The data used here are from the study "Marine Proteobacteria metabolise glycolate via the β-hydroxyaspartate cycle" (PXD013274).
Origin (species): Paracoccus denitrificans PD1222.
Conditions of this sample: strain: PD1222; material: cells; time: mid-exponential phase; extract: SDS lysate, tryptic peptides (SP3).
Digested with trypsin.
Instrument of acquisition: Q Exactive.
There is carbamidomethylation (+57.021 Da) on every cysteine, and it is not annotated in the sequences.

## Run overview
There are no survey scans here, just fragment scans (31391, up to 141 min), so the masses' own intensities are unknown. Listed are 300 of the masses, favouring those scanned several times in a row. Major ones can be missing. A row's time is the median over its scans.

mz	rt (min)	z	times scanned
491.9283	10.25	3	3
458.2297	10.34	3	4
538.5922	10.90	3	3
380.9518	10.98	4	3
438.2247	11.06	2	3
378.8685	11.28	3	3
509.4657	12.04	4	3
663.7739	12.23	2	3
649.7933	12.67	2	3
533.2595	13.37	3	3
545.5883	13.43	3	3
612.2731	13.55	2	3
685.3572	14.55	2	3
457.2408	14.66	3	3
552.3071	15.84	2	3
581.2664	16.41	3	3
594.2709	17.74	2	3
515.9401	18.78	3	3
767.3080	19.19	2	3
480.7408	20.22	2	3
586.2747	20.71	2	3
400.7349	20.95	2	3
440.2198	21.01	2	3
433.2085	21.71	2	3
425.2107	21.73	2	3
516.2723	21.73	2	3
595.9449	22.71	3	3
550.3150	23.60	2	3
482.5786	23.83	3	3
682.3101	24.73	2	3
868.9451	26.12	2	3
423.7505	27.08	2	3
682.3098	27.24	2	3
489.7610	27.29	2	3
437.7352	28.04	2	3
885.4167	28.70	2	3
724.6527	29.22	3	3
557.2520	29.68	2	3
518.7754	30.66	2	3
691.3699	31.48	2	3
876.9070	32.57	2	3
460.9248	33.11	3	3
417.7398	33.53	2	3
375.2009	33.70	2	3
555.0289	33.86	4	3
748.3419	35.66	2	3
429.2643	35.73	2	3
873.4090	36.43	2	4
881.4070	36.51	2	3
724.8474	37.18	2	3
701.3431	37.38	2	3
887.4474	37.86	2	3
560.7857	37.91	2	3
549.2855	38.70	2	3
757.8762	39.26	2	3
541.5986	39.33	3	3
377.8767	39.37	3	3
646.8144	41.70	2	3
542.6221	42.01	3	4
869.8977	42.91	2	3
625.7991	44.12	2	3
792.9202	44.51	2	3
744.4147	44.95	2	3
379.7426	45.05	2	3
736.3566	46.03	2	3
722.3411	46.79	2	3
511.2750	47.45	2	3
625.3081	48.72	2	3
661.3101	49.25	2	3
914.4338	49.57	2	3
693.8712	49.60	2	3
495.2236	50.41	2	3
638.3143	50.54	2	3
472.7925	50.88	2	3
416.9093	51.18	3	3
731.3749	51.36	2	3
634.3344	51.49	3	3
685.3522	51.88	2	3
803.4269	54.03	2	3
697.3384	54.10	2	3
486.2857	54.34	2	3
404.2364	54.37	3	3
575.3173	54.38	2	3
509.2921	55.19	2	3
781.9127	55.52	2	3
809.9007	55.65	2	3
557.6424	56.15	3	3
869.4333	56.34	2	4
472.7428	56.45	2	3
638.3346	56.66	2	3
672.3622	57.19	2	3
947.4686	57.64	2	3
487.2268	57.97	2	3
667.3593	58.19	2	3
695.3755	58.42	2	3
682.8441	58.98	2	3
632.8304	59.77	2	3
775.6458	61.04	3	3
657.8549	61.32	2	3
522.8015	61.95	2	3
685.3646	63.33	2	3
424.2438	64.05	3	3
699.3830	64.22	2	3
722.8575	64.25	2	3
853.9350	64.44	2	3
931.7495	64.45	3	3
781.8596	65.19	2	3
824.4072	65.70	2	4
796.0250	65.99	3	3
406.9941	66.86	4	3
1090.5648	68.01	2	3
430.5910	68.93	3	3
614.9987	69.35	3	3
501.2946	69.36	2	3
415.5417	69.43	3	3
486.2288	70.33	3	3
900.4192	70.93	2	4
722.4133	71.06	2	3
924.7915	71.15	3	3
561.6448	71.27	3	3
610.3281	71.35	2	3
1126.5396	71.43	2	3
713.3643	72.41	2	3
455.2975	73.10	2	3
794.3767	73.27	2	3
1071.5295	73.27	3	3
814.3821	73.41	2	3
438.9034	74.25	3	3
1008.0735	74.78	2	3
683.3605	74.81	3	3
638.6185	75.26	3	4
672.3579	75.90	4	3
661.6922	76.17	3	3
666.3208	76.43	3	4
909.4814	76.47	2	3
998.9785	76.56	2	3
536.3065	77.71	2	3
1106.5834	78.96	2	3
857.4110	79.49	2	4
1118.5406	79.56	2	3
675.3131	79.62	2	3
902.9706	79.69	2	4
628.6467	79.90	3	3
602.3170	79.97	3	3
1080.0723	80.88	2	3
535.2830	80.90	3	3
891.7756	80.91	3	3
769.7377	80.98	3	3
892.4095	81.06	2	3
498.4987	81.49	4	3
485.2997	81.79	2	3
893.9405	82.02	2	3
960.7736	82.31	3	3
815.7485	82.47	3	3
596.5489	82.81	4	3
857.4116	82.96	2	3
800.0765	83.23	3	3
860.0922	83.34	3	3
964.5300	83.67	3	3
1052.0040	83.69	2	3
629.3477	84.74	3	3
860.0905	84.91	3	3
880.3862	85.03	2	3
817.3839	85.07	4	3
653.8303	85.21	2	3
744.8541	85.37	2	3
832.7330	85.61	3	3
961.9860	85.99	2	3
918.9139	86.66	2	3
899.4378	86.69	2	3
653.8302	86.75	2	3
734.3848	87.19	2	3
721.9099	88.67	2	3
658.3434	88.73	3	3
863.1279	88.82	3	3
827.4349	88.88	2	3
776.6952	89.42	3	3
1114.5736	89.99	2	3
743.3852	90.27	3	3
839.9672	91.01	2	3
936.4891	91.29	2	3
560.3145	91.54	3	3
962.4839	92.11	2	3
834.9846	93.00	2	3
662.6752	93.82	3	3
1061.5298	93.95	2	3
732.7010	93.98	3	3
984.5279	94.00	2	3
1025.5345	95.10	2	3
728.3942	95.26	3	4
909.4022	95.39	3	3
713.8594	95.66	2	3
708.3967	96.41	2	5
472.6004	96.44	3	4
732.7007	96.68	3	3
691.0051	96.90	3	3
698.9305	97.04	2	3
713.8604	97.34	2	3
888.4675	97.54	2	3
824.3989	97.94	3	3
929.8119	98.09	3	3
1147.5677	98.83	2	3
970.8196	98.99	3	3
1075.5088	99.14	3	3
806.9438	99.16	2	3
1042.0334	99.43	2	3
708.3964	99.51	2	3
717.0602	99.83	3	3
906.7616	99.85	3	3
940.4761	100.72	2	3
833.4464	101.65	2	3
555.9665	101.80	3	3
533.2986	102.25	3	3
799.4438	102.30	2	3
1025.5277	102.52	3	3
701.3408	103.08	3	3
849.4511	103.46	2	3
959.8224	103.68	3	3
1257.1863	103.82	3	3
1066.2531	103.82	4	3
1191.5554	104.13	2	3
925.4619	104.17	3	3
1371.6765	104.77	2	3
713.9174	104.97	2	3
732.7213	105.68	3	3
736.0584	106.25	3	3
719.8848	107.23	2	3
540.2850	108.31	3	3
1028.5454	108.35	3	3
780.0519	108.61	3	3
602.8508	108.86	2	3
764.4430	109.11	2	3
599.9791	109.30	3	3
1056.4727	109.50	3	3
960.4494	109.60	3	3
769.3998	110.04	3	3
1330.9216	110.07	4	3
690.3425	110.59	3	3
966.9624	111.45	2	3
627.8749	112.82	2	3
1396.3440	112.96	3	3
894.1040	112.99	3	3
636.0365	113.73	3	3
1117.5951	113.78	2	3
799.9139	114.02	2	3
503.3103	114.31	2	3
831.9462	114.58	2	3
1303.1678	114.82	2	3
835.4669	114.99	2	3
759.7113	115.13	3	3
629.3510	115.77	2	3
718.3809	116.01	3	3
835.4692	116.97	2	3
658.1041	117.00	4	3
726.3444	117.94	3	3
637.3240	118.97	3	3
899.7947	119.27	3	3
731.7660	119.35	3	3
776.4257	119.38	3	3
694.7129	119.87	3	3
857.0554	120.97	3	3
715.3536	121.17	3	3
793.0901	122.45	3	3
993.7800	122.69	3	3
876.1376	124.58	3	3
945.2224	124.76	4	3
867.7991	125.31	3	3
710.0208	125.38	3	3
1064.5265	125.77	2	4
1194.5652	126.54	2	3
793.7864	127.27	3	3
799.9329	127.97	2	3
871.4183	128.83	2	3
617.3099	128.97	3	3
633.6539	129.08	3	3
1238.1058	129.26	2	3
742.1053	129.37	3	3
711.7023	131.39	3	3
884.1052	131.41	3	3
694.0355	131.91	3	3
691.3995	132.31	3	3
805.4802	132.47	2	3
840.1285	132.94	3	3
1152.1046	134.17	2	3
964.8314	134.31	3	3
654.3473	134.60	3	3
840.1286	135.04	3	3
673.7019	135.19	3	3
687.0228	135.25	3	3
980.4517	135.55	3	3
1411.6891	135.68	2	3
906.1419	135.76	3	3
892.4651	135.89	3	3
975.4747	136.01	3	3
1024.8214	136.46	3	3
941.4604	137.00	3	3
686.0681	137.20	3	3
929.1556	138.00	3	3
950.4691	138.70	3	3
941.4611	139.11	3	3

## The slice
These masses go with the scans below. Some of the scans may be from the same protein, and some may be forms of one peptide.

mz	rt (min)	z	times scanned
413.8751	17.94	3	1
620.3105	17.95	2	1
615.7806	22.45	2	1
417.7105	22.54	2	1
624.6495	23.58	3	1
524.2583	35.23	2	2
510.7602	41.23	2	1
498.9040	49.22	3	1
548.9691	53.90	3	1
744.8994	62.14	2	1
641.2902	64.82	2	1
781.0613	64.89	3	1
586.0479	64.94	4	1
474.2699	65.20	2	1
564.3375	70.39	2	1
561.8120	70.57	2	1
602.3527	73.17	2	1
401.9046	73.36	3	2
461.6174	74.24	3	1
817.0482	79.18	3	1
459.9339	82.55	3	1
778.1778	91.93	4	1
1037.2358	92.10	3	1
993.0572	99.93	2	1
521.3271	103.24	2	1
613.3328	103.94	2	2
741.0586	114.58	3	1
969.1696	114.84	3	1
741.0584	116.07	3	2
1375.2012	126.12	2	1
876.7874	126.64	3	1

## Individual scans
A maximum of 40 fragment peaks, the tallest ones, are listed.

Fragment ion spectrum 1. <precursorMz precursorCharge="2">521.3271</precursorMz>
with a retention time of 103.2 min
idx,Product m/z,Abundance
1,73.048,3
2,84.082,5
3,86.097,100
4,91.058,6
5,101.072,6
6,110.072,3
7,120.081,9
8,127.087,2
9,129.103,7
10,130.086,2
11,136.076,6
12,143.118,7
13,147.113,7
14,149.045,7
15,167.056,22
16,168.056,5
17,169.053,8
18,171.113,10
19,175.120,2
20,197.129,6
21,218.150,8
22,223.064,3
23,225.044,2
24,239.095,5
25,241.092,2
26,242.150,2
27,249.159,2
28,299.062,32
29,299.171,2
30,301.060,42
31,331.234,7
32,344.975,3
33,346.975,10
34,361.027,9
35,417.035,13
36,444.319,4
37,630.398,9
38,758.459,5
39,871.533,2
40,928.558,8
Best candidate: LGLQWLLAK (prob. 0.99)
Fragment ions:
84.08 Imm-K-NH3
86.10 Imm-L/I
101.07 Imm-Q
129.10 y1-H2O
130.09 y1-NH3
143.12 a2
147.11 y1
171.11 b2
218.15 y2
242.15 LQ internal
299.17 GLQ internal
331.23 y3
444.32 y4
630.40 y5
758.46 y6
871.53 y7
928.56 y8

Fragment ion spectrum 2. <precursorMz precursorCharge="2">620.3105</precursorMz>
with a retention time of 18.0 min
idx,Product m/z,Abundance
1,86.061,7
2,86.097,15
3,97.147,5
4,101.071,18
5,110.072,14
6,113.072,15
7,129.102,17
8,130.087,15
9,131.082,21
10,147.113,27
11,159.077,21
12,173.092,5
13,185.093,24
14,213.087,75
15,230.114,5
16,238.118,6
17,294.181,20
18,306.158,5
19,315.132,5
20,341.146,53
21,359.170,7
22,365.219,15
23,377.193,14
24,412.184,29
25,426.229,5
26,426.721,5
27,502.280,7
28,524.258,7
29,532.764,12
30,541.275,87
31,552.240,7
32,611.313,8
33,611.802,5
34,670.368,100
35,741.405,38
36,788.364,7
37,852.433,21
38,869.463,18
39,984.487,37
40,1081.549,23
Best candidate: GTPDQAPAHAFK (prob. 0.99)
Fragment ions:
101.07 Imm-Q
110.07 Imm-H
129.10 y1-H2O
130.09 y1-NH3
131.08 a2
147.11 y1
159.08 b2
185.09 PD-CO internal
213.09 PD internal
238.12 b3-H2O
294.18 y2
306.16 PAH internal
315.13 DQA internal
341.15 PDQ internal
365.22 y3
377.19 APAH internal
412.18 PDQA internal
426.72 y8-NH3²⁺
502.28 y4
524.26 PAHAF internal
532.76 y10-NH3²⁺
541.28 y10²⁺
552.24 b6-H2O
611.80 precursor-NH3²⁺
670.37 y6
741.41 y7
852.43 y8-NH3
869.46 y8
984.49 y9
1081.55 y10

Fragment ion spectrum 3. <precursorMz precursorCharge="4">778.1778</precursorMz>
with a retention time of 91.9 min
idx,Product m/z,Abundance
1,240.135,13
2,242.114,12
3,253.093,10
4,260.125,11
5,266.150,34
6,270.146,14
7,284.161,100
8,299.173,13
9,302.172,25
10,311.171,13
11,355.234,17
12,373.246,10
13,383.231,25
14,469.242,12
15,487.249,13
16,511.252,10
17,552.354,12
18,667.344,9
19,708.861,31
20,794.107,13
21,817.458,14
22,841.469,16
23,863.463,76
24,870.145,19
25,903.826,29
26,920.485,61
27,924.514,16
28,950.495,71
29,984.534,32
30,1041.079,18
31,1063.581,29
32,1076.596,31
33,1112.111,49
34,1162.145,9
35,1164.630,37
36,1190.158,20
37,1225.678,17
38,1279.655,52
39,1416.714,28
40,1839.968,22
Best candidate: LSTVTSAAGVAALKPAAAIHDTLSPVYETVR (prob. 0.99)
Fragment ions:
240.14 PAA internal
242.11 TSA-H2O internal
253.09 HD internal
260.13 TSA internal
284.16 b3-H2O
299.17 AAGV internal
302.17 b3
311.17 PAAA internal
355.23 VAAL internal
383.23 b4-H2O
487.25 y4-NH3
667.34 y5
708.86 y12²⁺
817.46 y24³⁺
863.46 y7
870.15 y26³⁺
903.83 y27³⁺
920.49 y17²⁺
950.50 y8
984.53 y18²⁺
1041.08 y19²⁺
1063.58 y9
1076.60 y20²⁺
1112.11 y21²⁺
1164.63 y10
1190.16 y23²⁺
1225.68 y24²⁺
1279.66 y11
1416.71 y12
1839.97 y17

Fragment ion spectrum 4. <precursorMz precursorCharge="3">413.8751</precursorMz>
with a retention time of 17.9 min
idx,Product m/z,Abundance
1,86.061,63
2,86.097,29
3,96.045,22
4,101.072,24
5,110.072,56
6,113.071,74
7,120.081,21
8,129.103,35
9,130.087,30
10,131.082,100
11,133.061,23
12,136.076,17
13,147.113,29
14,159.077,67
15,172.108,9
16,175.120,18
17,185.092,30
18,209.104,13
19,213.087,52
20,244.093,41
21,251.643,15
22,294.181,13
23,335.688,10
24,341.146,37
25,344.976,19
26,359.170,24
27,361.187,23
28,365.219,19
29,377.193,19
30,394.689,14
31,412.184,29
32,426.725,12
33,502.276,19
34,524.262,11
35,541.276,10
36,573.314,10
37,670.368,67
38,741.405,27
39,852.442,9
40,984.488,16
Same neutral mass as scan 2, in a different charge state and at about the same time. Recurring here: scan 2's y1, y2, y3, y4, y6, y7, y9 and y10²⁺.
Best candidate: GTPDQAPAHAFK (prob. 0.99)
Fragment ions:
101.07 Imm-Q
110.07 Imm-H
120.08 Imm-F
129.10 y1-H2O
130.09 y1-NH3
131.08 a2
147.11 y1
159.08 b2
185.09 PD-CO internal
209.10 AH internal
213.09 PD internal
244.09 DQ internal
251.64 y4²⁺
294.18 y2
335.69 y6²⁺
341.15 PDQ internal
361.19 y10³⁺
365.22 y3
377.19 APAH internal
412.18 PDQA internal
426.73 y8-NH3²⁺
502.28 y4
524.26 PAHAF internal
541.28 y10²⁺
573.31 y5
670.37 y6
741.41 y7
852.44 y8-NH3
984.49 y9

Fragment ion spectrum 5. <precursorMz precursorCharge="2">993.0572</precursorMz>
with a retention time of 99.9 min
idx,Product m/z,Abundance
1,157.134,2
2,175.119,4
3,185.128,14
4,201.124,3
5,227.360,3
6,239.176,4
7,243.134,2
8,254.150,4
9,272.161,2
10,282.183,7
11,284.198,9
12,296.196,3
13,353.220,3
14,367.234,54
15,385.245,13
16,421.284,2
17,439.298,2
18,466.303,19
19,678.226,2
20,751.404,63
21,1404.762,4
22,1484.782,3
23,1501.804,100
Best candidate: ALVTVPPGQVISYATLAER (prob. 0.90)
Fragment ions:
157.13 a2
175.12 y1
185.13 b2
201.12 VT internal
284.20 b3
367.23 b4-H2O
385.25 b4
466.30 b5-H2O
751.40 y14²⁺
1404.76 y13
1484.78 y14-NH3
1501.80 y14

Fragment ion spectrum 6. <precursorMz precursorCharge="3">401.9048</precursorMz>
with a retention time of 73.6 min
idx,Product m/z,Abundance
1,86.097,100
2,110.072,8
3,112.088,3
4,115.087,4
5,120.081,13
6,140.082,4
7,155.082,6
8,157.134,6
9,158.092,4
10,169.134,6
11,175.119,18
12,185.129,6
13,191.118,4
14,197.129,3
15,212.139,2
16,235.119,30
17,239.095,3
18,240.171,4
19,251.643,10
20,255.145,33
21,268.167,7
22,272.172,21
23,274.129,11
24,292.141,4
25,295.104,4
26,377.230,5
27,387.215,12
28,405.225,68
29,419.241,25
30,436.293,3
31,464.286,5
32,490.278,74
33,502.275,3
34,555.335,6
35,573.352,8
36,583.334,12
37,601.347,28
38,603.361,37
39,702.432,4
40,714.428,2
Best candidate: HPGIPVIAFPR (prob. 0.99)
Fragment ions:
86.10 Imm-L/I
110.07 Imm-H
112.09 Imm-R-NH3
120.08 Imm-F
155.08 PG internal
157.13 IA-CO internal
158.09 y1-NH3
169.13 PV-CO internal
175.12 y1
185.13 IA internal
197.13 PV internal
235.12 b2
251.64 b5²⁺
255.15 y2-NH3
268.17 PGI internal
272.17 y2
274.13 b3-H2O
292.14 b3
377.23 a4
387.22 b4-H2O
405.23 b4
419.24 y3
464.29 PGIPV internal
490.28 y4
502.28 b5
573.35 a6
583.33 b6-H2O
601.35 b6
603.36 y5
702.43 y6
714.43 b7

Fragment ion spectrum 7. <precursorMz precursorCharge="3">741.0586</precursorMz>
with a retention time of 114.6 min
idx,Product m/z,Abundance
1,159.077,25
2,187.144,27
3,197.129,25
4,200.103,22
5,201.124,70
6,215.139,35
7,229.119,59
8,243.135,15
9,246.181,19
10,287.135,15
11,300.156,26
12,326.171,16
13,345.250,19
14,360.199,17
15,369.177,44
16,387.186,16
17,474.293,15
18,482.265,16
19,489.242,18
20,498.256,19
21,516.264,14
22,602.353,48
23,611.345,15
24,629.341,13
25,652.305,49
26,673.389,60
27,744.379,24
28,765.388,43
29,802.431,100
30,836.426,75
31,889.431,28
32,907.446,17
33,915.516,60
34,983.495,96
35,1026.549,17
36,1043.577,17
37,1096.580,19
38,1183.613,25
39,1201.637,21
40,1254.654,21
Best candidate: ITEATIDYLSAQIEAGAEVVK (prob. 0.99)
Fragment ions:
159.08 SA internal
187.14 a2
197.13 b2-H2O
200.10 AQ internal
201.12 LS internal
215.14 b2
243.14 IE internal
246.18 y2
287.14 SAQ internal
326.17 b3-H2O
345.25 y3
474.29 y4
498.26 b5-H2O
516.26 b5
602.35 y6
611.35 b6-H2O
673.39 y7
744.38 b7
802.43 y8
889.43 b8-H2O
907.45 b8
915.52 y9
1026.55 y10-NH3
1043.58 y10
1201.64 y12
Probably mixed in: DIASLFALYEQGR/2 at m/z 741.88, with b2 229.12, b3 300.16, y3 360.20, b4 387.19, y4 489.24, y5 652.31, y6 765.39, y7 836.43, y8 983.50, y9 1096.58, y10 1183.61, y11 1254.65

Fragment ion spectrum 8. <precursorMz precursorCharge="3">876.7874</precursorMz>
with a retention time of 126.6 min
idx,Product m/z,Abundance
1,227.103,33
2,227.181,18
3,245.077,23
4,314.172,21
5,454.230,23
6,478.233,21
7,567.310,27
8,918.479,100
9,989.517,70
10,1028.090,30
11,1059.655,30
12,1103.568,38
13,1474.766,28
Best candidate: VVDASIMPEIVSGNLNAPVIMMAEK (prob. 0.90)
Fragment ions:
227.10 PE internal
314.17 b3
454.23 b5-H2O
478.23 y4
567.31 b6-H2O
918.48 y8
989.52 y9
1103.57 y10
1474.77 y14

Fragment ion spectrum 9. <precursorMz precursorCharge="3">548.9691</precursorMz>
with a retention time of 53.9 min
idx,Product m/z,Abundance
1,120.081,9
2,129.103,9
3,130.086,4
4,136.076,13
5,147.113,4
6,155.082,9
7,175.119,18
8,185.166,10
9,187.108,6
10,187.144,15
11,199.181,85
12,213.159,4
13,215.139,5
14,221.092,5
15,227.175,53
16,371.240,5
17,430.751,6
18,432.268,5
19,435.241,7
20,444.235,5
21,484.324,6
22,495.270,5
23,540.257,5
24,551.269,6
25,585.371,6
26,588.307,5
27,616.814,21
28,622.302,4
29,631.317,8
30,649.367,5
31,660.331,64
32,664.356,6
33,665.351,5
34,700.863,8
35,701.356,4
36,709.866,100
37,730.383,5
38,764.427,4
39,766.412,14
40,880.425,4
Best candidate: LLVSGGEELVSETRR (prob. 0.99)
Fragment ions:
175.12 y1
185.17 LV-CO internal
187.11 VS internal
199.18 a2
213.16 LV internal
227.18 b2
430.75 y7²⁺
432.27 y3
495.27 y8²⁺
588.31 y10²⁺
616.81 y11²⁺
631.32 y5-NH3
660.33 y12²⁺
700.86 y13-H2O²⁺
701.36 y13-NH3²⁺
709.87 y13²⁺
730.38 y6-NH3
766.41 y14²⁺

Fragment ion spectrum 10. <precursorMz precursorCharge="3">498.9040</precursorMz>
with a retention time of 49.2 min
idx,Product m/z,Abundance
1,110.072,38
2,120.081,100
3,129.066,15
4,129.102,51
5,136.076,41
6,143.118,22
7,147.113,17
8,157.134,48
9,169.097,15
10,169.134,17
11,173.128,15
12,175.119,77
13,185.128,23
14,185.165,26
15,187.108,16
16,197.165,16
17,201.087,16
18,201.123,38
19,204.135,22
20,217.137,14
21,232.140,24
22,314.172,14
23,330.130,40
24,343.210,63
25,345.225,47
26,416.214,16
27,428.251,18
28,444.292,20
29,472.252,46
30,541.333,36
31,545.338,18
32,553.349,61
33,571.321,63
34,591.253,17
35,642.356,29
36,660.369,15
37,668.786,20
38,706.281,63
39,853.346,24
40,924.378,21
Best candidate: GRDFDDFAVEPAR (prob. 0.99)
Fragment ions:
120.08 Imm-F
175.12 y1
343.21 y3
472.25 y4
571.32 y5
591.25 b5
642.36 y6
706.28 b6
853.35 b7
924.38 b8
Probably mixed in: IASHVSIGADTVIGR/3 at m/z 499.28, with b2 185.13, y2 232.14, y3 345.23, y4 444.29, y5 545.34, y6 660.37

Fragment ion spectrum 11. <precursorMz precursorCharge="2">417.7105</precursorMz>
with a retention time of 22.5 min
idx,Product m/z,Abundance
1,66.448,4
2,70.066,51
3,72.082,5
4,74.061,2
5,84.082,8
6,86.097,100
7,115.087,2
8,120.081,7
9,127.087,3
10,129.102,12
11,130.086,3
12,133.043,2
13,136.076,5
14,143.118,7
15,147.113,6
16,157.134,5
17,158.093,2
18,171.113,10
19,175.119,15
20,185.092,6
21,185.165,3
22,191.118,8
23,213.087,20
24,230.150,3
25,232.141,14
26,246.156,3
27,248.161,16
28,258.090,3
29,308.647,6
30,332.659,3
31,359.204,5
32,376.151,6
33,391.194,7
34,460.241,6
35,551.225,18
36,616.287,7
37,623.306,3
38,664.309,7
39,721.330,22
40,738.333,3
Best candidate: LGLCSER (prob. 0.99)
Fragment ions:
86.10 Imm-L/I
133.04 Imm-C(cam)
143.12 a2
158.09 y1-NH3
171.11 b2
175.12 y1
332.66 y5²⁺
391.19 y3
551.23 y4
664.31 y5
721.33 y6

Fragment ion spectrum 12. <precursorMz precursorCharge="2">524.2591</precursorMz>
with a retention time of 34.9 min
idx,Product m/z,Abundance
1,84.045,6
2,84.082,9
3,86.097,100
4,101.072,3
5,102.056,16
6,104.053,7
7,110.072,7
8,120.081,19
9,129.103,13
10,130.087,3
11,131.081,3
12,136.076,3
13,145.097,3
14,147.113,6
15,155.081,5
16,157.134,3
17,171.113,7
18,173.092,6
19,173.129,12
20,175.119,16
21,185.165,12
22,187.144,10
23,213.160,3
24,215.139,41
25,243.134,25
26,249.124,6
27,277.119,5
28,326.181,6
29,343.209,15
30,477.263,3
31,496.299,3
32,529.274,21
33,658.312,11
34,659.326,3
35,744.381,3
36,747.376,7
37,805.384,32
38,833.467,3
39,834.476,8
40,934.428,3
Best candidate: LEFEGEPAR (prob. 0.99)
Fragment ions:
84.05 Imm-E-H2O
86.10 Imm-L/I
102.06 Imm-E
120.08 Imm-F
175.12 y1
215.14 a2
243.13 b2
249.12 EF-CO internal
277.12 EF internal
326.18 y3-NH3
343.21 y3
529.27 y5
658.31 y6
805.38 y7
934.43 y8

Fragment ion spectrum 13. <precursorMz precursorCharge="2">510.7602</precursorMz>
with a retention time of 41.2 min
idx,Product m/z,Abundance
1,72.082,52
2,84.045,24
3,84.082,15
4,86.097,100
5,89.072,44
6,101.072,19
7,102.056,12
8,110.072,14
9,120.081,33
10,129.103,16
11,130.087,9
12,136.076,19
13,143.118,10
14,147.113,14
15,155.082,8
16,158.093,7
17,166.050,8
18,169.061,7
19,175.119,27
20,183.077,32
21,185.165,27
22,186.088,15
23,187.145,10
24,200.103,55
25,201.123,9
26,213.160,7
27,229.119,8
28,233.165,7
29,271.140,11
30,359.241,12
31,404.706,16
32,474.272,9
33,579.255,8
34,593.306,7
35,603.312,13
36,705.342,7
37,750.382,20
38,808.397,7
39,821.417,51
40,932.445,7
Best candidate: AQAFEDALR (prob. 0.99)
Fragment ions:
84.05 Imm-E-H2O
86.10 Imm-L/I
101.07 Imm-Q
102.06 Imm-E
120.08 Imm-F
158.09 y1-NH3
175.12 y1
183.08 b2-NH3
200.10 b2
271.14 b3
359.24 y3
474.27 y4
603.31 y5
750.38 y6
821.42 y7
932.45 y8-NH3

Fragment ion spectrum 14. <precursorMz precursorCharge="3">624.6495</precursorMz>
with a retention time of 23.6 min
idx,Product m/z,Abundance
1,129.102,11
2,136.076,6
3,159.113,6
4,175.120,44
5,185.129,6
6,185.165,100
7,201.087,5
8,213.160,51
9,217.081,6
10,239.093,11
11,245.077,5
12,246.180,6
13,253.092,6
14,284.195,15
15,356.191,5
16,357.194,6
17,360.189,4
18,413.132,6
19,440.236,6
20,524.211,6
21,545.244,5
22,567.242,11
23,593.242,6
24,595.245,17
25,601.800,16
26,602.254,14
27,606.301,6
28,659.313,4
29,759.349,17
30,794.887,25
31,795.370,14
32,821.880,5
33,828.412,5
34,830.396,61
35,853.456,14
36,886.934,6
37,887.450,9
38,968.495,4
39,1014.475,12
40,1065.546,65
Best candidate: VLAAAEDHPDATQLHQR (prob. 0.99)
Fragment ions:
175.12 y1
185.13 LA internal
185.17 a2
201.09 AE internal
213.16 b2
217.08 ED-CO internal
245.08 ED internal
253.09 DH internal
284.20 b3
440.24 y3
601.80 y10²⁺
659.31 y11²⁺
759.35 y13²⁺
794.89 y14²⁺
821.88 y15-NH3²⁺
830.40 y15²⁺
853.46 y7
886.93 y16²⁺
968.50 y8
1065.55 y9

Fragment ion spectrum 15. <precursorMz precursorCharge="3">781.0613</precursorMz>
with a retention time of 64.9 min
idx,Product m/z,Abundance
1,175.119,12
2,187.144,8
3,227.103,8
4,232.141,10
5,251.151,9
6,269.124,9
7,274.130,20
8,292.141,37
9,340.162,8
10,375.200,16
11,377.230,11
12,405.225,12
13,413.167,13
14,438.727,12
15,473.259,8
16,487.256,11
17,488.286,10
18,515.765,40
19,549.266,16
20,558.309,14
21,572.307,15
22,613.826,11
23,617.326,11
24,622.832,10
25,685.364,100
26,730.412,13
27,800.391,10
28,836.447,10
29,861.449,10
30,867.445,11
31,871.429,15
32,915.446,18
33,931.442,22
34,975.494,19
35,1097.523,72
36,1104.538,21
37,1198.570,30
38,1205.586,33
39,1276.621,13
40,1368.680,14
Best candidate: GPHIFNLGHGITPEADPENVAR (prob. 0.99)
Fragment ions:
175.12 y1
227.10 PE internal
251.15 HI internal
274.13 b3-H2O
292.14 b3
377.23 a4
405.23 b4
413.17 PEAD internal
487.26 b9²⁺
515.77 b10²⁺
549.27 y10²⁺
572.31 b11²⁺
613.83 b12-H2O²⁺
622.83 b12²⁺
685.36 y6
800.39 y7
836.45 b8
871.43 y8
1097.52 y10
1198.57 y11
1368.68 y13
Probably mixed in: AGGTATENMLEIAER/2 at m/z 781.88, with y3 375.20, y4 488.29, y5 617.33, y6 730.41, y7 861.45, y8 975.49, y9 1104.54, y10 1205.59, y11 1276.62

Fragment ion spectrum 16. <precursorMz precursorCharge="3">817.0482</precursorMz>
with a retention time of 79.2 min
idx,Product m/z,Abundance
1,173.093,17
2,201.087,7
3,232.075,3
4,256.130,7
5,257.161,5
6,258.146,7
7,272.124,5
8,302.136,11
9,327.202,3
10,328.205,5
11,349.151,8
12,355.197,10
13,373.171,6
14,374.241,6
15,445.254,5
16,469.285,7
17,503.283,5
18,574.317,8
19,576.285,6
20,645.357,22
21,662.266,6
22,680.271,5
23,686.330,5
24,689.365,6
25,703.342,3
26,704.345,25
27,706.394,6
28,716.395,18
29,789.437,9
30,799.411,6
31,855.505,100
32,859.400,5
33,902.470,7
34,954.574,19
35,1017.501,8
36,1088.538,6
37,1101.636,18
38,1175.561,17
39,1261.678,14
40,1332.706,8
Best candidate: ATGADCVALDNSVSADWAAAEVQK (prob. 0.90)
Fragment ions:
173.09 b2
257.16 y2-H2O
258.15 y2-NH3
272.12 AAE internal
373.17 VSAD internal
374.24 y3
503.28 y4
574.32 y5
645.36 y6
716.40 y7
859.40 b9
902.47 y8
1017.50 y9
1088.54 y10
1175.56 y11

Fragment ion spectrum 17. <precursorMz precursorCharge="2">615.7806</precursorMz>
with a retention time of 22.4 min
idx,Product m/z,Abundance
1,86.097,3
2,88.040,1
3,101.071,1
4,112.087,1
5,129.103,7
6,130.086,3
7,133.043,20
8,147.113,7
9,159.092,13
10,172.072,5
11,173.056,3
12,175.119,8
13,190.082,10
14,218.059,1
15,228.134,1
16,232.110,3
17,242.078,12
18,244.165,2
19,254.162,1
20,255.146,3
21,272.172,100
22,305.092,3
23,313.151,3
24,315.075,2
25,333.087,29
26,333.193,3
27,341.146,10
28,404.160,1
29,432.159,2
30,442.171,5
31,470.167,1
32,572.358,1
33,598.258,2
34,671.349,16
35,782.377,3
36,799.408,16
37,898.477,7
Best candidate: DGCVQGNLDPR (prob. 0.99)
Fragment ions:
86.10 Imm-L/I
88.04 a1
101.07 Imm-Q
112.09 Imm-R-NH3
133.04 Imm-C(cam)
172.07 GN internal
173.06 b2
175.12 y1
218.06 GC internal
228.13 VQ internal
254.16 y2-H2O
255.15 y2-NH3
272.17 y2
305.09 a3
315.08 b3-H2O
333.09 b3
404.16 a4
432.16 b4
671.35 y6
782.38 y7-NH3
799.41 y7
898.48 y8

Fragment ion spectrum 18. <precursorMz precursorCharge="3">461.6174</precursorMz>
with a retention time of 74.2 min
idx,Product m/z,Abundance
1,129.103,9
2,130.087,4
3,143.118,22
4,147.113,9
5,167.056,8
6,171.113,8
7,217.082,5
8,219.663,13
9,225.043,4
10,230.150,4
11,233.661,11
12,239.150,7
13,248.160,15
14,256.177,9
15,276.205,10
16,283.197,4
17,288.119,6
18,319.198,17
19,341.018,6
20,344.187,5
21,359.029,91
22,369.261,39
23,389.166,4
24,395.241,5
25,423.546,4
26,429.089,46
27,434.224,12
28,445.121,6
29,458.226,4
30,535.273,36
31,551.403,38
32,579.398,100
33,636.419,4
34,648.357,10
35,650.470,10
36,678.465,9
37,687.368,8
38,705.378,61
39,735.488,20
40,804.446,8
Best candidate: VRLPLVGLTDATK (prob. 0.99)
Fragment ions:
129.10 y1-H2O
130.09 y1-NH3
143.12 GL-CO internal
147.11 y1
171.11 GL internal
217.08 TD internal
230.15 y2-H2O
233.66 b4²⁺
239.15 b2-NH3
248.16 y2
256.18 b2
288.12 TDA internal
319.20 y3
344.19 y7-H2O²⁺
369.26 b3
389.17 TDAT internal
434.22 y4
535.27 y5
551.40 a5
579.40 b5
648.36 y6
650.47 a6
678.47 b6
687.37 y7-H2O
705.38 y7
735.49 b7
804.45 y8

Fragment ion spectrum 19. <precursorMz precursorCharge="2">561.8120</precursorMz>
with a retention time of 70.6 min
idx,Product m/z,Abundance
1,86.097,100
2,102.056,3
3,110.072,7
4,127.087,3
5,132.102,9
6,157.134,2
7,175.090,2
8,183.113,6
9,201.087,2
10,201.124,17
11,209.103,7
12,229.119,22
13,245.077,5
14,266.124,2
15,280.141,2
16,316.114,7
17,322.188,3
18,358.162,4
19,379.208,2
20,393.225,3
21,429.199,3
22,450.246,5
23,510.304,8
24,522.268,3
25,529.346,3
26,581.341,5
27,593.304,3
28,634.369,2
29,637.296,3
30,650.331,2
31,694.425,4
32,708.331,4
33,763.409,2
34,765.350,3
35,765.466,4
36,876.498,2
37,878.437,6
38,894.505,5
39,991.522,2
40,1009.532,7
Best candidate: IDEALAHAGLI (prob. 0.99)
Fragment ions:
86.10 Imm-L/I
102.06 Imm-E
110.07 Imm-H
132.10 y1
201.09 EA internal
201.12 a2
209.10 AH internal
229.12 b2
245.08 DE internal
266.12 HAG internal
280.14 AHA internal
316.11 DEA internal
322.19 LAH internal
358.16 b3
379.21 HAGL internal
393.23 ALAH internal
429.20 b4
510.30 y5
581.34 y6
694.43 y7
765.47 y8
876.50 y9-H2O
878.44 b9
894.51 y9
991.52 b10
1009.53 y10

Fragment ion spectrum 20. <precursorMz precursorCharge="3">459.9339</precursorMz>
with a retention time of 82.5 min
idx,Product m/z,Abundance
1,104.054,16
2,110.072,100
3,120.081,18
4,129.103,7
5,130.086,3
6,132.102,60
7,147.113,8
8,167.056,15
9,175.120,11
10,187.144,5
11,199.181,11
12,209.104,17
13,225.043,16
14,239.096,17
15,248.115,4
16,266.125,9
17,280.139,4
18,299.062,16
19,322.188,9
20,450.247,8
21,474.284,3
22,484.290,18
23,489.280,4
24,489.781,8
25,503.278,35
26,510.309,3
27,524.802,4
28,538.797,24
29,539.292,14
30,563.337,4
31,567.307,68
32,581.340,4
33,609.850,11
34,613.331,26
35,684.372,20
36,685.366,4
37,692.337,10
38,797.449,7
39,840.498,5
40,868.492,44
Compared with scan 19, the neutral mass is about 255.17 Da heavier. Recurring here: that scan's y1, y5 and y6. Moved by the same mass: that scan's b2 to 484.29 (b4 here), b3 to 613.33 (b5 here), b4 to 684.37 (b6 here).
Best candidate: VRIDEALAHAGLI (prob. 0.99)
Fragment ions:
110.07 Imm-H
132.10 y1
209.10 AH internal
266.13 HAG internal
280.14 AHA internal
322.19 LAH internal
484.29 b4
503.28 b9²⁺
510.31 y5
538.80 b10²⁺
567.31 b11²⁺
581.34 y6
613.33 b5
684.37 b6
797.45 b7
840.50 a8
868.49 b8

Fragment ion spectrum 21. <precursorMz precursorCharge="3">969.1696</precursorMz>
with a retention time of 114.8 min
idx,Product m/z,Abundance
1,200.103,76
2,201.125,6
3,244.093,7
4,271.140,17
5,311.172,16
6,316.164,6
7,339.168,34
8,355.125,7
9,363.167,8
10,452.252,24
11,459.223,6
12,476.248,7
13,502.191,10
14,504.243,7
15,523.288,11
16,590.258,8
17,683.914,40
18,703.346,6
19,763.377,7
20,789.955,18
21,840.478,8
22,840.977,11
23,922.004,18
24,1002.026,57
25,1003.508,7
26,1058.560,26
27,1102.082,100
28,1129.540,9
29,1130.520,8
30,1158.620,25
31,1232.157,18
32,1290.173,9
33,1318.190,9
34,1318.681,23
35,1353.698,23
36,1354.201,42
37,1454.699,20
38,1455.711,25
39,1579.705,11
Best candidate: AQAGDFLSLCYTPDLAAEVTLQPIRR (prob. 0.90)
Fragment ions:
200.10 b2
201.13 LS internal
244.09 AGD internal
271.14 b3
590.26 b6
683.91 y12²⁺
703.35 b7
789.96 y14²⁺
840.48 y15²⁺
840.98 y15²⁺ iso1
922.00 y16²⁺
1002.03 y17²⁺
1058.56 y18²⁺
1102.08 y19²⁺
1158.62 y20²⁺
1232.16 y21²⁺
1318.19 y23²⁺
1318.68 y23²⁺ iso1
1353.70 y24²⁺
1354.20 y24²⁺ iso1

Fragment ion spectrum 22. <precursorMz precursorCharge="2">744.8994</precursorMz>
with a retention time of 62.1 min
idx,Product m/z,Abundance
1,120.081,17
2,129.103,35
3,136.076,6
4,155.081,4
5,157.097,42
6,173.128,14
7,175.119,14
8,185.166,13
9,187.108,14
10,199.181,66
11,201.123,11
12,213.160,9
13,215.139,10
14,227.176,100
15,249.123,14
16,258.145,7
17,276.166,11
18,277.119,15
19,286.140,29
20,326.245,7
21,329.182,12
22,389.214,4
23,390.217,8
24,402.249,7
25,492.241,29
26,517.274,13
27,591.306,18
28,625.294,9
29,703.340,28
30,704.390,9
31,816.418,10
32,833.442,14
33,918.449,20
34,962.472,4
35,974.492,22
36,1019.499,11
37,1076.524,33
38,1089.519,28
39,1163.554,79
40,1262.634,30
Against scan 9, this peptide measures about 156.10 Da lighter. Shared peaks include that scan's b2 and y1. Shifted by that mass: scan 9's y3 to 276.17 (y2 here).
Best candidate: LLVSGGEELVSETR (prob. 0.99)
Fragment ions:
175.12 y1
185.17 LV-CO internal
187.11 VS internal
199.18 a2
213.16 LV internal
227.18 b2
276.17 y2
326.25 b3
492.24 y4
591.31 y5
704.39 y6
816.42 y7-NH3
833.44 y7
962.47 y8
1019.50 y9
1076.52 y10
1163.55 y11
1262.63 y12
Probably mixed in: GVEIDGTIADDINR/2 at m/z 744.37, with b2 157.10, b3 286.14, y3 402.25, y4 517.27, y6 703.34, y9 974.49, y10 1089.52

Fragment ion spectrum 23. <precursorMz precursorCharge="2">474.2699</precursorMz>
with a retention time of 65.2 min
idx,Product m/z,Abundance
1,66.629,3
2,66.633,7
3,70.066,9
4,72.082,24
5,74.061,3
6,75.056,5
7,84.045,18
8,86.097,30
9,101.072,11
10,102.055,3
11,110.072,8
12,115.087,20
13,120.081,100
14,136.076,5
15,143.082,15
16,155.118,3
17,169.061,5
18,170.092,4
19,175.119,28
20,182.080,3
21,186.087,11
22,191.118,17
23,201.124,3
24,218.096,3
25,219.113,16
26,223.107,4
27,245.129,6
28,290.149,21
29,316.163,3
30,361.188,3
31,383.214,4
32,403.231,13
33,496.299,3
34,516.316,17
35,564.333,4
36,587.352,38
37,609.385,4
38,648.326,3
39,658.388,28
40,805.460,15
Best candidate: AAFAALIDR (prob. 0.99)
Fragment ions:
86.10 Imm-L/I
115.09 a2
120.08 Imm-F
143.08 b2
175.12 y1
191.12 AF-CO internal
219.11 AF internal
290.15 b3
361.19 b4
403.23 y3
516.32 y4
587.35 y5
658.39 b7
805.46 y7

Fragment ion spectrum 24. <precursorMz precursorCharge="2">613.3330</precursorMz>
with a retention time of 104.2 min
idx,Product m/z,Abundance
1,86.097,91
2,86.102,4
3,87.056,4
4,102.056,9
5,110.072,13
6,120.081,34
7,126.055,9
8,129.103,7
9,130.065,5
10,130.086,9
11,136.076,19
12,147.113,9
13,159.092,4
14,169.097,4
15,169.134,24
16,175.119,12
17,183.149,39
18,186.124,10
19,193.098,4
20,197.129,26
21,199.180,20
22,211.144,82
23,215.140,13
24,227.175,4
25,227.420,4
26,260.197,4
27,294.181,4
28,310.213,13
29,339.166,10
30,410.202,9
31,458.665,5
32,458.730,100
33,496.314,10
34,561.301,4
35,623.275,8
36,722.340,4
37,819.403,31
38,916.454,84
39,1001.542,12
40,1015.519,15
Best candidate: LPVPPVWMMR (prob. 0.99)
Fragment ions:
86.10 Imm-L/I
159.09 Imm-W
169.13 PV-CO internal
175.12 y1
183.15 a2
197.13 PV internal
211.14 b2
294.18 PVP internal
310.21 b3
410.20 y6²⁺
458.73 y7²⁺
623.28 y4
722.34 y5
819.40 y6
916.45 y7
1015.52 y8

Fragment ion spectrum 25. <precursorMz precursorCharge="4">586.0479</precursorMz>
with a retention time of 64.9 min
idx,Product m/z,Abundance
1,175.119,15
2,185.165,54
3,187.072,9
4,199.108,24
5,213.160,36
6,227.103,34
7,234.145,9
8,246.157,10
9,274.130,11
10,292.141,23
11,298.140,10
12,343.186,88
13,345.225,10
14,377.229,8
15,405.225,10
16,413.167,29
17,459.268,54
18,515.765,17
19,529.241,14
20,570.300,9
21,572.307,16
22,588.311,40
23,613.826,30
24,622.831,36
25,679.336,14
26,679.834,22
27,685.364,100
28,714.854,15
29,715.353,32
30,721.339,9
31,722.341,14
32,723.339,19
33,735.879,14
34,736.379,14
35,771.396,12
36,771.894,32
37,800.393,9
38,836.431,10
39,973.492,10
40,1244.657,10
Same neutral mass as scan 15, in a different charge state and at about the same time. Recurring here: that scan's b3, b4, b10²⁺, b11²⁺, b12²⁺, y1, y6 and y7.
Best candidate: GPHIFNLGHGITPEADPENVAR (prob. 0.99)
Fragment ions:
175.12 y1
187.07 AD internal
199.11 TP internal
227.10 PE internal
246.16 y2
274.13 b3-H2O
292.14 b3
298.14 PEA internal
343.19 y6²⁺
345.23 y3
377.23 a4
405.23 b4
413.17 PEAD internal
459.27 y4
515.77 b10²⁺
570.30 y5-H2O
572.31 b11²⁺
588.31 y5
613.83 b12-H2O²⁺
622.83 b12²⁺
685.36 y6
735.88 b14²⁺
736.38 b14²⁺ iso1
771.40 b15²⁺
800.39 y7
1244.66 b12

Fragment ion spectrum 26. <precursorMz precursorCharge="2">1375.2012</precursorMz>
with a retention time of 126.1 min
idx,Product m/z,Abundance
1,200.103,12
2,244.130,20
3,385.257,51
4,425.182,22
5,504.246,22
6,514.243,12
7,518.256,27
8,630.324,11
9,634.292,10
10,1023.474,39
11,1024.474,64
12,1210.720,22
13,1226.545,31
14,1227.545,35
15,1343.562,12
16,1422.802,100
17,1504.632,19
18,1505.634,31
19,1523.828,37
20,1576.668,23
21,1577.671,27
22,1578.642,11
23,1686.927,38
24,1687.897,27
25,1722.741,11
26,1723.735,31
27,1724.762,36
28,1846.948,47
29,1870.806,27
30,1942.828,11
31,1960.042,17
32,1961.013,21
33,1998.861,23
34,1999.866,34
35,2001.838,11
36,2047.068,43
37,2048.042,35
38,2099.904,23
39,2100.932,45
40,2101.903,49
Best candidate: AQAGDFLSLCYTPDLAAEVTLQPIR (prob. 0.90)
Fragment ions:
200.10 b2
385.26 y3
425.18 b5-H2O
1210.72 y11
1226.55 b11
1227.55 b11 iso1
1422.80 y13
1523.83 y14
1686.93 y15
1846.95 y16
1960.04 y17
2047.07 y18

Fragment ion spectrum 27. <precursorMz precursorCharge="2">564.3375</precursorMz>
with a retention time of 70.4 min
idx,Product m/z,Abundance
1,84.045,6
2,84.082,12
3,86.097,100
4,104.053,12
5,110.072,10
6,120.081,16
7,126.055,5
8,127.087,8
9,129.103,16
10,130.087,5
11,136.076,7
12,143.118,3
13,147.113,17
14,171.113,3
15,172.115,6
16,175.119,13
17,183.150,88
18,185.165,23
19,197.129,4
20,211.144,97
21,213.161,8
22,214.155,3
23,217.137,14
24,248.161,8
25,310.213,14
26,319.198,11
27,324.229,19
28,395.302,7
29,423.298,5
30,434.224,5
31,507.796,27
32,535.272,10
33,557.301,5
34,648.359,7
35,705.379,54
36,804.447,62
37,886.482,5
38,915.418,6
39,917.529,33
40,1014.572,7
Against scan 18, this peptide measures about 255.17 Da lighter. Shared peaks include scan 18's y1, y2, y3, y4, y5, y6, y7 and y8. Shifted by that mass: scan 18's b5 to 324.23 (b3 here), b6 to 423.30 (b4 here).
Best candidate: LPLVGLTDATK (prob. 0.99)
Fragment ions:
84.08 Imm-K-NH3
86.10 Imm-L/I
129.10 y1-H2O
130.09 y1-NH3
143.12 GL-CO internal
147.11 y1
171.11 GL internal
183.15 a2
185.17 LV-CO internal
211.14 b2
213.16 LV internal
248.16 y2
310.21 PLV internal
319.20 y3
324.23 b3
395.30 a4
423.30 b4
434.22 y4
507.80 y10²⁺
535.27 y5
648.36 y6
705.38 y7
804.45 y8
917.53 y9

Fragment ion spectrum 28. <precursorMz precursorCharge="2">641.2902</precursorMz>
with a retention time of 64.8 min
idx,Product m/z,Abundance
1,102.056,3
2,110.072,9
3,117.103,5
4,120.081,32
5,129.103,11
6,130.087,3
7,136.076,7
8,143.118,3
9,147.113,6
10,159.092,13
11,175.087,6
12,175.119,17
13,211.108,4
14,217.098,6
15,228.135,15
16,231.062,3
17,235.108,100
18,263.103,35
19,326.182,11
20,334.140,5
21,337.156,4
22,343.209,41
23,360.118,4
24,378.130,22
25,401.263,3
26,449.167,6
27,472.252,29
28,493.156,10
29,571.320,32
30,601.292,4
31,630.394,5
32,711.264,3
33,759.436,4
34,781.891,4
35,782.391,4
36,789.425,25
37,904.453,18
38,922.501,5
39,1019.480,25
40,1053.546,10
Compared with scan 10, this peptide measures about 213.12 Da lighter. The peaks in common include that scan's y1, y3, y4 and y5. Moved by the same mass: scan 10's b5 to 378.13 (b3 here), b6 to 493.16 (b4 here), b8 to 711.26 (b6 here).
Best candidate: DFDDFAVEPAR (prob. 0.99)
Fragment ions:
102.06 Imm-E
120.08 Imm-F
175.12 y1
231.06 DD internal
235.11 a2
263.10 b2
326.18 y3-NH3
334.14 DFA internal
343.21 y3
360.12 b3-H2O
378.13 b3
449.17 DDFA internal
472.25 y4
493.16 b4
571.32 y5
711.26 b6
789.43 y7
904.45 y8
1019.48 y9

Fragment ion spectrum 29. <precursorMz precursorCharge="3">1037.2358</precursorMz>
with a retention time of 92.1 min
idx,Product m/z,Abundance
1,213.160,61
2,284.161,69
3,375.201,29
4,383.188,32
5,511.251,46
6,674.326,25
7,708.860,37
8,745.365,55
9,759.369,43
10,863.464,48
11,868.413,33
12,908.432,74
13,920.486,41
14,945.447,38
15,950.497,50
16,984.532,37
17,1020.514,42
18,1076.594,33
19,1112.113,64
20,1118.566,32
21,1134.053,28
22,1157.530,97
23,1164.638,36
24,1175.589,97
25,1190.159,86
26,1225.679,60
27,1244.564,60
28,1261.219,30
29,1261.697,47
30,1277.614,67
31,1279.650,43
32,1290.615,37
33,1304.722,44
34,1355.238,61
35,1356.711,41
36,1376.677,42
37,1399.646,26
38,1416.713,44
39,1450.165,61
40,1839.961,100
The same neutral mass as scan 3, at another charge and at about the same time. Shared peaks include that scan's y12²⁺, y17, y17²⁺, y18²⁺, y20²⁺, y21²⁺, y23²⁺ and y24²⁺.
Best candidate: LSTVTSAAGVAALKPAAAIHDTLSPVYETVR (prob. 0.90)
Fragment ions:
284.16 b3-H2O
708.86 y12²⁺
863.46 y7
920.49 y17²⁺
950.50 y8
984.53 y18²⁺
1076.59 y20²⁺
1112.11 y21²⁺
1164.64 y10
1190.16 y23²⁺
1225.68 y24²⁺
1279.65 y11
1304.72 y26²⁺
1355.24 y27²⁺
1416.71 y12
1839.96 y17
Probably mixed in: LVTDEGTEFDRLPQGYDGPIYAEICPR/3 at m/z 1037.83, with b2 213.16, y5 674.33, y6 745.37, y7 908.43, y9 1118.57, y10 1175.59, y11 1290.62, b12 1376.68

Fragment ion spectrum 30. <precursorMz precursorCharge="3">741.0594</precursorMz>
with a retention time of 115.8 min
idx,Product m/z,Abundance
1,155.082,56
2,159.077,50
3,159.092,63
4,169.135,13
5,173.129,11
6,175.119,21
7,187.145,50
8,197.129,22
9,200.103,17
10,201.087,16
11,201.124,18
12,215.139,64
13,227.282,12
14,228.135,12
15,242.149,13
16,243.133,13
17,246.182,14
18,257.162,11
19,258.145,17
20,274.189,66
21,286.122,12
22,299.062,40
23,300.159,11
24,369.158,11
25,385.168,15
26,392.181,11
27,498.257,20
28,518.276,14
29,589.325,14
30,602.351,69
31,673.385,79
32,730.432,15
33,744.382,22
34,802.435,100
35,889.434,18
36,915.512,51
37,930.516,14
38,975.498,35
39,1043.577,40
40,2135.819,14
Same precursor as scan 7. The peaks in common include scan 7's b2, b7, y2, y6, y7, y8, y9 and y10.
Best candidate: ITEATIDYLSAQIEAGAEVVK (prob. 0.90)
Fragment ions:
159.08 SA internal
173.13 y3²⁺
187.15 a2
197.13 b2-H2O
200.10 AQ internal
201.09 EA internal
201.12 LS internal
215.14 b2
242.15 QI internal
243.13 IE internal
246.18 y2
300.16 AEV internal
392.18 IDY internal
498.26 b5-H2O
602.35 y6
673.39 y7
744.38 b7
802.44 y8
889.43 b8-H2O
915.51 y9
1043.58 y10

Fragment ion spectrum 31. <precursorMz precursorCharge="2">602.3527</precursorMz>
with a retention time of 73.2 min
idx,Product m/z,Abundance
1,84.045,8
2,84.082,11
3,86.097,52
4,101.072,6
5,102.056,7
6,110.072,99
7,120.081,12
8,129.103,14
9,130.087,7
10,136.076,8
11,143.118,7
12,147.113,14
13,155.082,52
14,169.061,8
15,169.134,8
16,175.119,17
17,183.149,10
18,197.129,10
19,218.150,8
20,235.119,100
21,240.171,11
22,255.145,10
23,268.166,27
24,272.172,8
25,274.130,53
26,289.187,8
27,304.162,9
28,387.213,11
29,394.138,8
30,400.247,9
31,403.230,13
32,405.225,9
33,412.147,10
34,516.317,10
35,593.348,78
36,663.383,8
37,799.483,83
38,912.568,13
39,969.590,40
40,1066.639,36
Same neutral mass as scan 6, at another charge and at about the same time. The peaks in common include that scan's b2, b4, y1 and y2.
Best candidate: HPGIPVIAFPR (prob. 0.99)
Fragment ions:
86.10 Imm-L/I
110.07 Imm-H
120.08 Imm-F
155.08 PG internal
169.13 PV-CO internal
175.12 y1
197.13 PV internal
235.12 b2
255.15 y2-NH3
268.17 PGI internal
272.17 y2
274.13 b3-H2O
387.21 b4-H2O
400.25 y7²⁺
405.23 b4
593.35 precursor-H2O²⁺
799.48 y7
912.57 y8
969.59 y9
1066.64 y10

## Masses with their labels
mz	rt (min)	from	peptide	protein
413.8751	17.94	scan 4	GTPDQAPAHAFK	hemE
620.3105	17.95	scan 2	GTPDQAPAHAFK	hemE
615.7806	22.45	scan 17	DGCVQGNLDPR	hemE
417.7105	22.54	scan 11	LGLCSER	dapA
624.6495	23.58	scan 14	VLAAAEDHPDATQLHQR	fur
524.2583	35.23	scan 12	LEFEGEPAR	fur
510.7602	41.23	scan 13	AQAFEDALR	fur
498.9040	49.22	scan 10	GRDFDDFAVEPAR	hemE
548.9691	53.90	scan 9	LLVSGGEELVSETRR	hemE
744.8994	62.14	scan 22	LLVSGGEELVSETR	hemE
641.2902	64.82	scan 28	DFDDFAVEPAR	hemE
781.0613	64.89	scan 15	GPHIFNLGHGITPEADPENVAR	hemE
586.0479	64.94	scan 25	GPHIFNLGHGITPEADPENVAR	hemE
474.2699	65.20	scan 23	AAFAALIDR	hemE
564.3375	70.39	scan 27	LPLVGLTDATK	dapA
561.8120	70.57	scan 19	IDEALAHAGLI	dapA
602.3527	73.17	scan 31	HPGIPVIAFPR	hemE
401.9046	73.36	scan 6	HPGIPVIAFPR	hemE
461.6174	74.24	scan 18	VRLPLVGLTDATK	dapA
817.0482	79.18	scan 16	ATGADCVALDNSVSADWAAAEVQK	hemE
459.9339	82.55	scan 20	VRIDEALAHAGLI	dapA
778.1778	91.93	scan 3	LSTVTSAAGVAALKPAAAIHDTLSPVYETVR	hemE
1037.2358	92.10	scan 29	LSTVTSAAGVAALKPAAAIHDTLSPVYETVR	hemE
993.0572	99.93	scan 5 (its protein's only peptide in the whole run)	ALVTVPPGQVISYATLAER	methylated-DNA--[protein]-cysteine S-methyltransferase (A1B614) (rests on one peptide)
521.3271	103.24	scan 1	LGLQWLLAK	Glucose-methanol-choline oxidoreductase (A1B0W1)
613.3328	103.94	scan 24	LPVPPVWMMR	hemE
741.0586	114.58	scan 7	ITEATIDYLSAQIEAGAEVVK	hemE
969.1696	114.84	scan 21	AQAGDFLSLCYTPDLAAEVTLQPIRR	hemE
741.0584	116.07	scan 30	ITEATIDYLSAQIEAGAEVVK	hemE
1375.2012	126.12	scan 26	AQAGDFLSLCYTPDLAAEVTLQPIR	hemE
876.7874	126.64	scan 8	VVDASIMPEIVSGNLNAPVIMMAEK	Glucose-methanol-choline oxidoreductase (A1B0W1)

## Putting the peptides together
- Scans 1 and 8: 2 peptides of Glucose-methanol-choline oxidoreductase (Pden_1044, A1B0W1). These scans cover residues 329-337 and 505-529 of its 555 residues.
- Scans 2, 3, 4, 6, 7, 9, 10, 15, 16, 17, 21, 22, 23, 24, 25, 26, 28, 29, 30 and 31: 15 peptides of Uroporphyrinogen decarboxylase (hemE, A1B852). These scans cover residues 15-24, 38-63, 96-126, 157-168, 173-202, 213-225, 235-245, 257-306 and 314-335 of its 342 residues.
- Scans 11, 18, 19, 20 and 27: 5 peptides of 4-hydroxy-tetrahydrodipicolinate synthase (dapA, A1AZX2). These scans cover residues 259-291 of its 291 residues.
- Scans 12, 13 and 14: 3 peptides of Ferric uptake regulation protein (fur, A1B1H1). These scans cover residues 7-15, 31-47 and 76-84 of its 140 residues.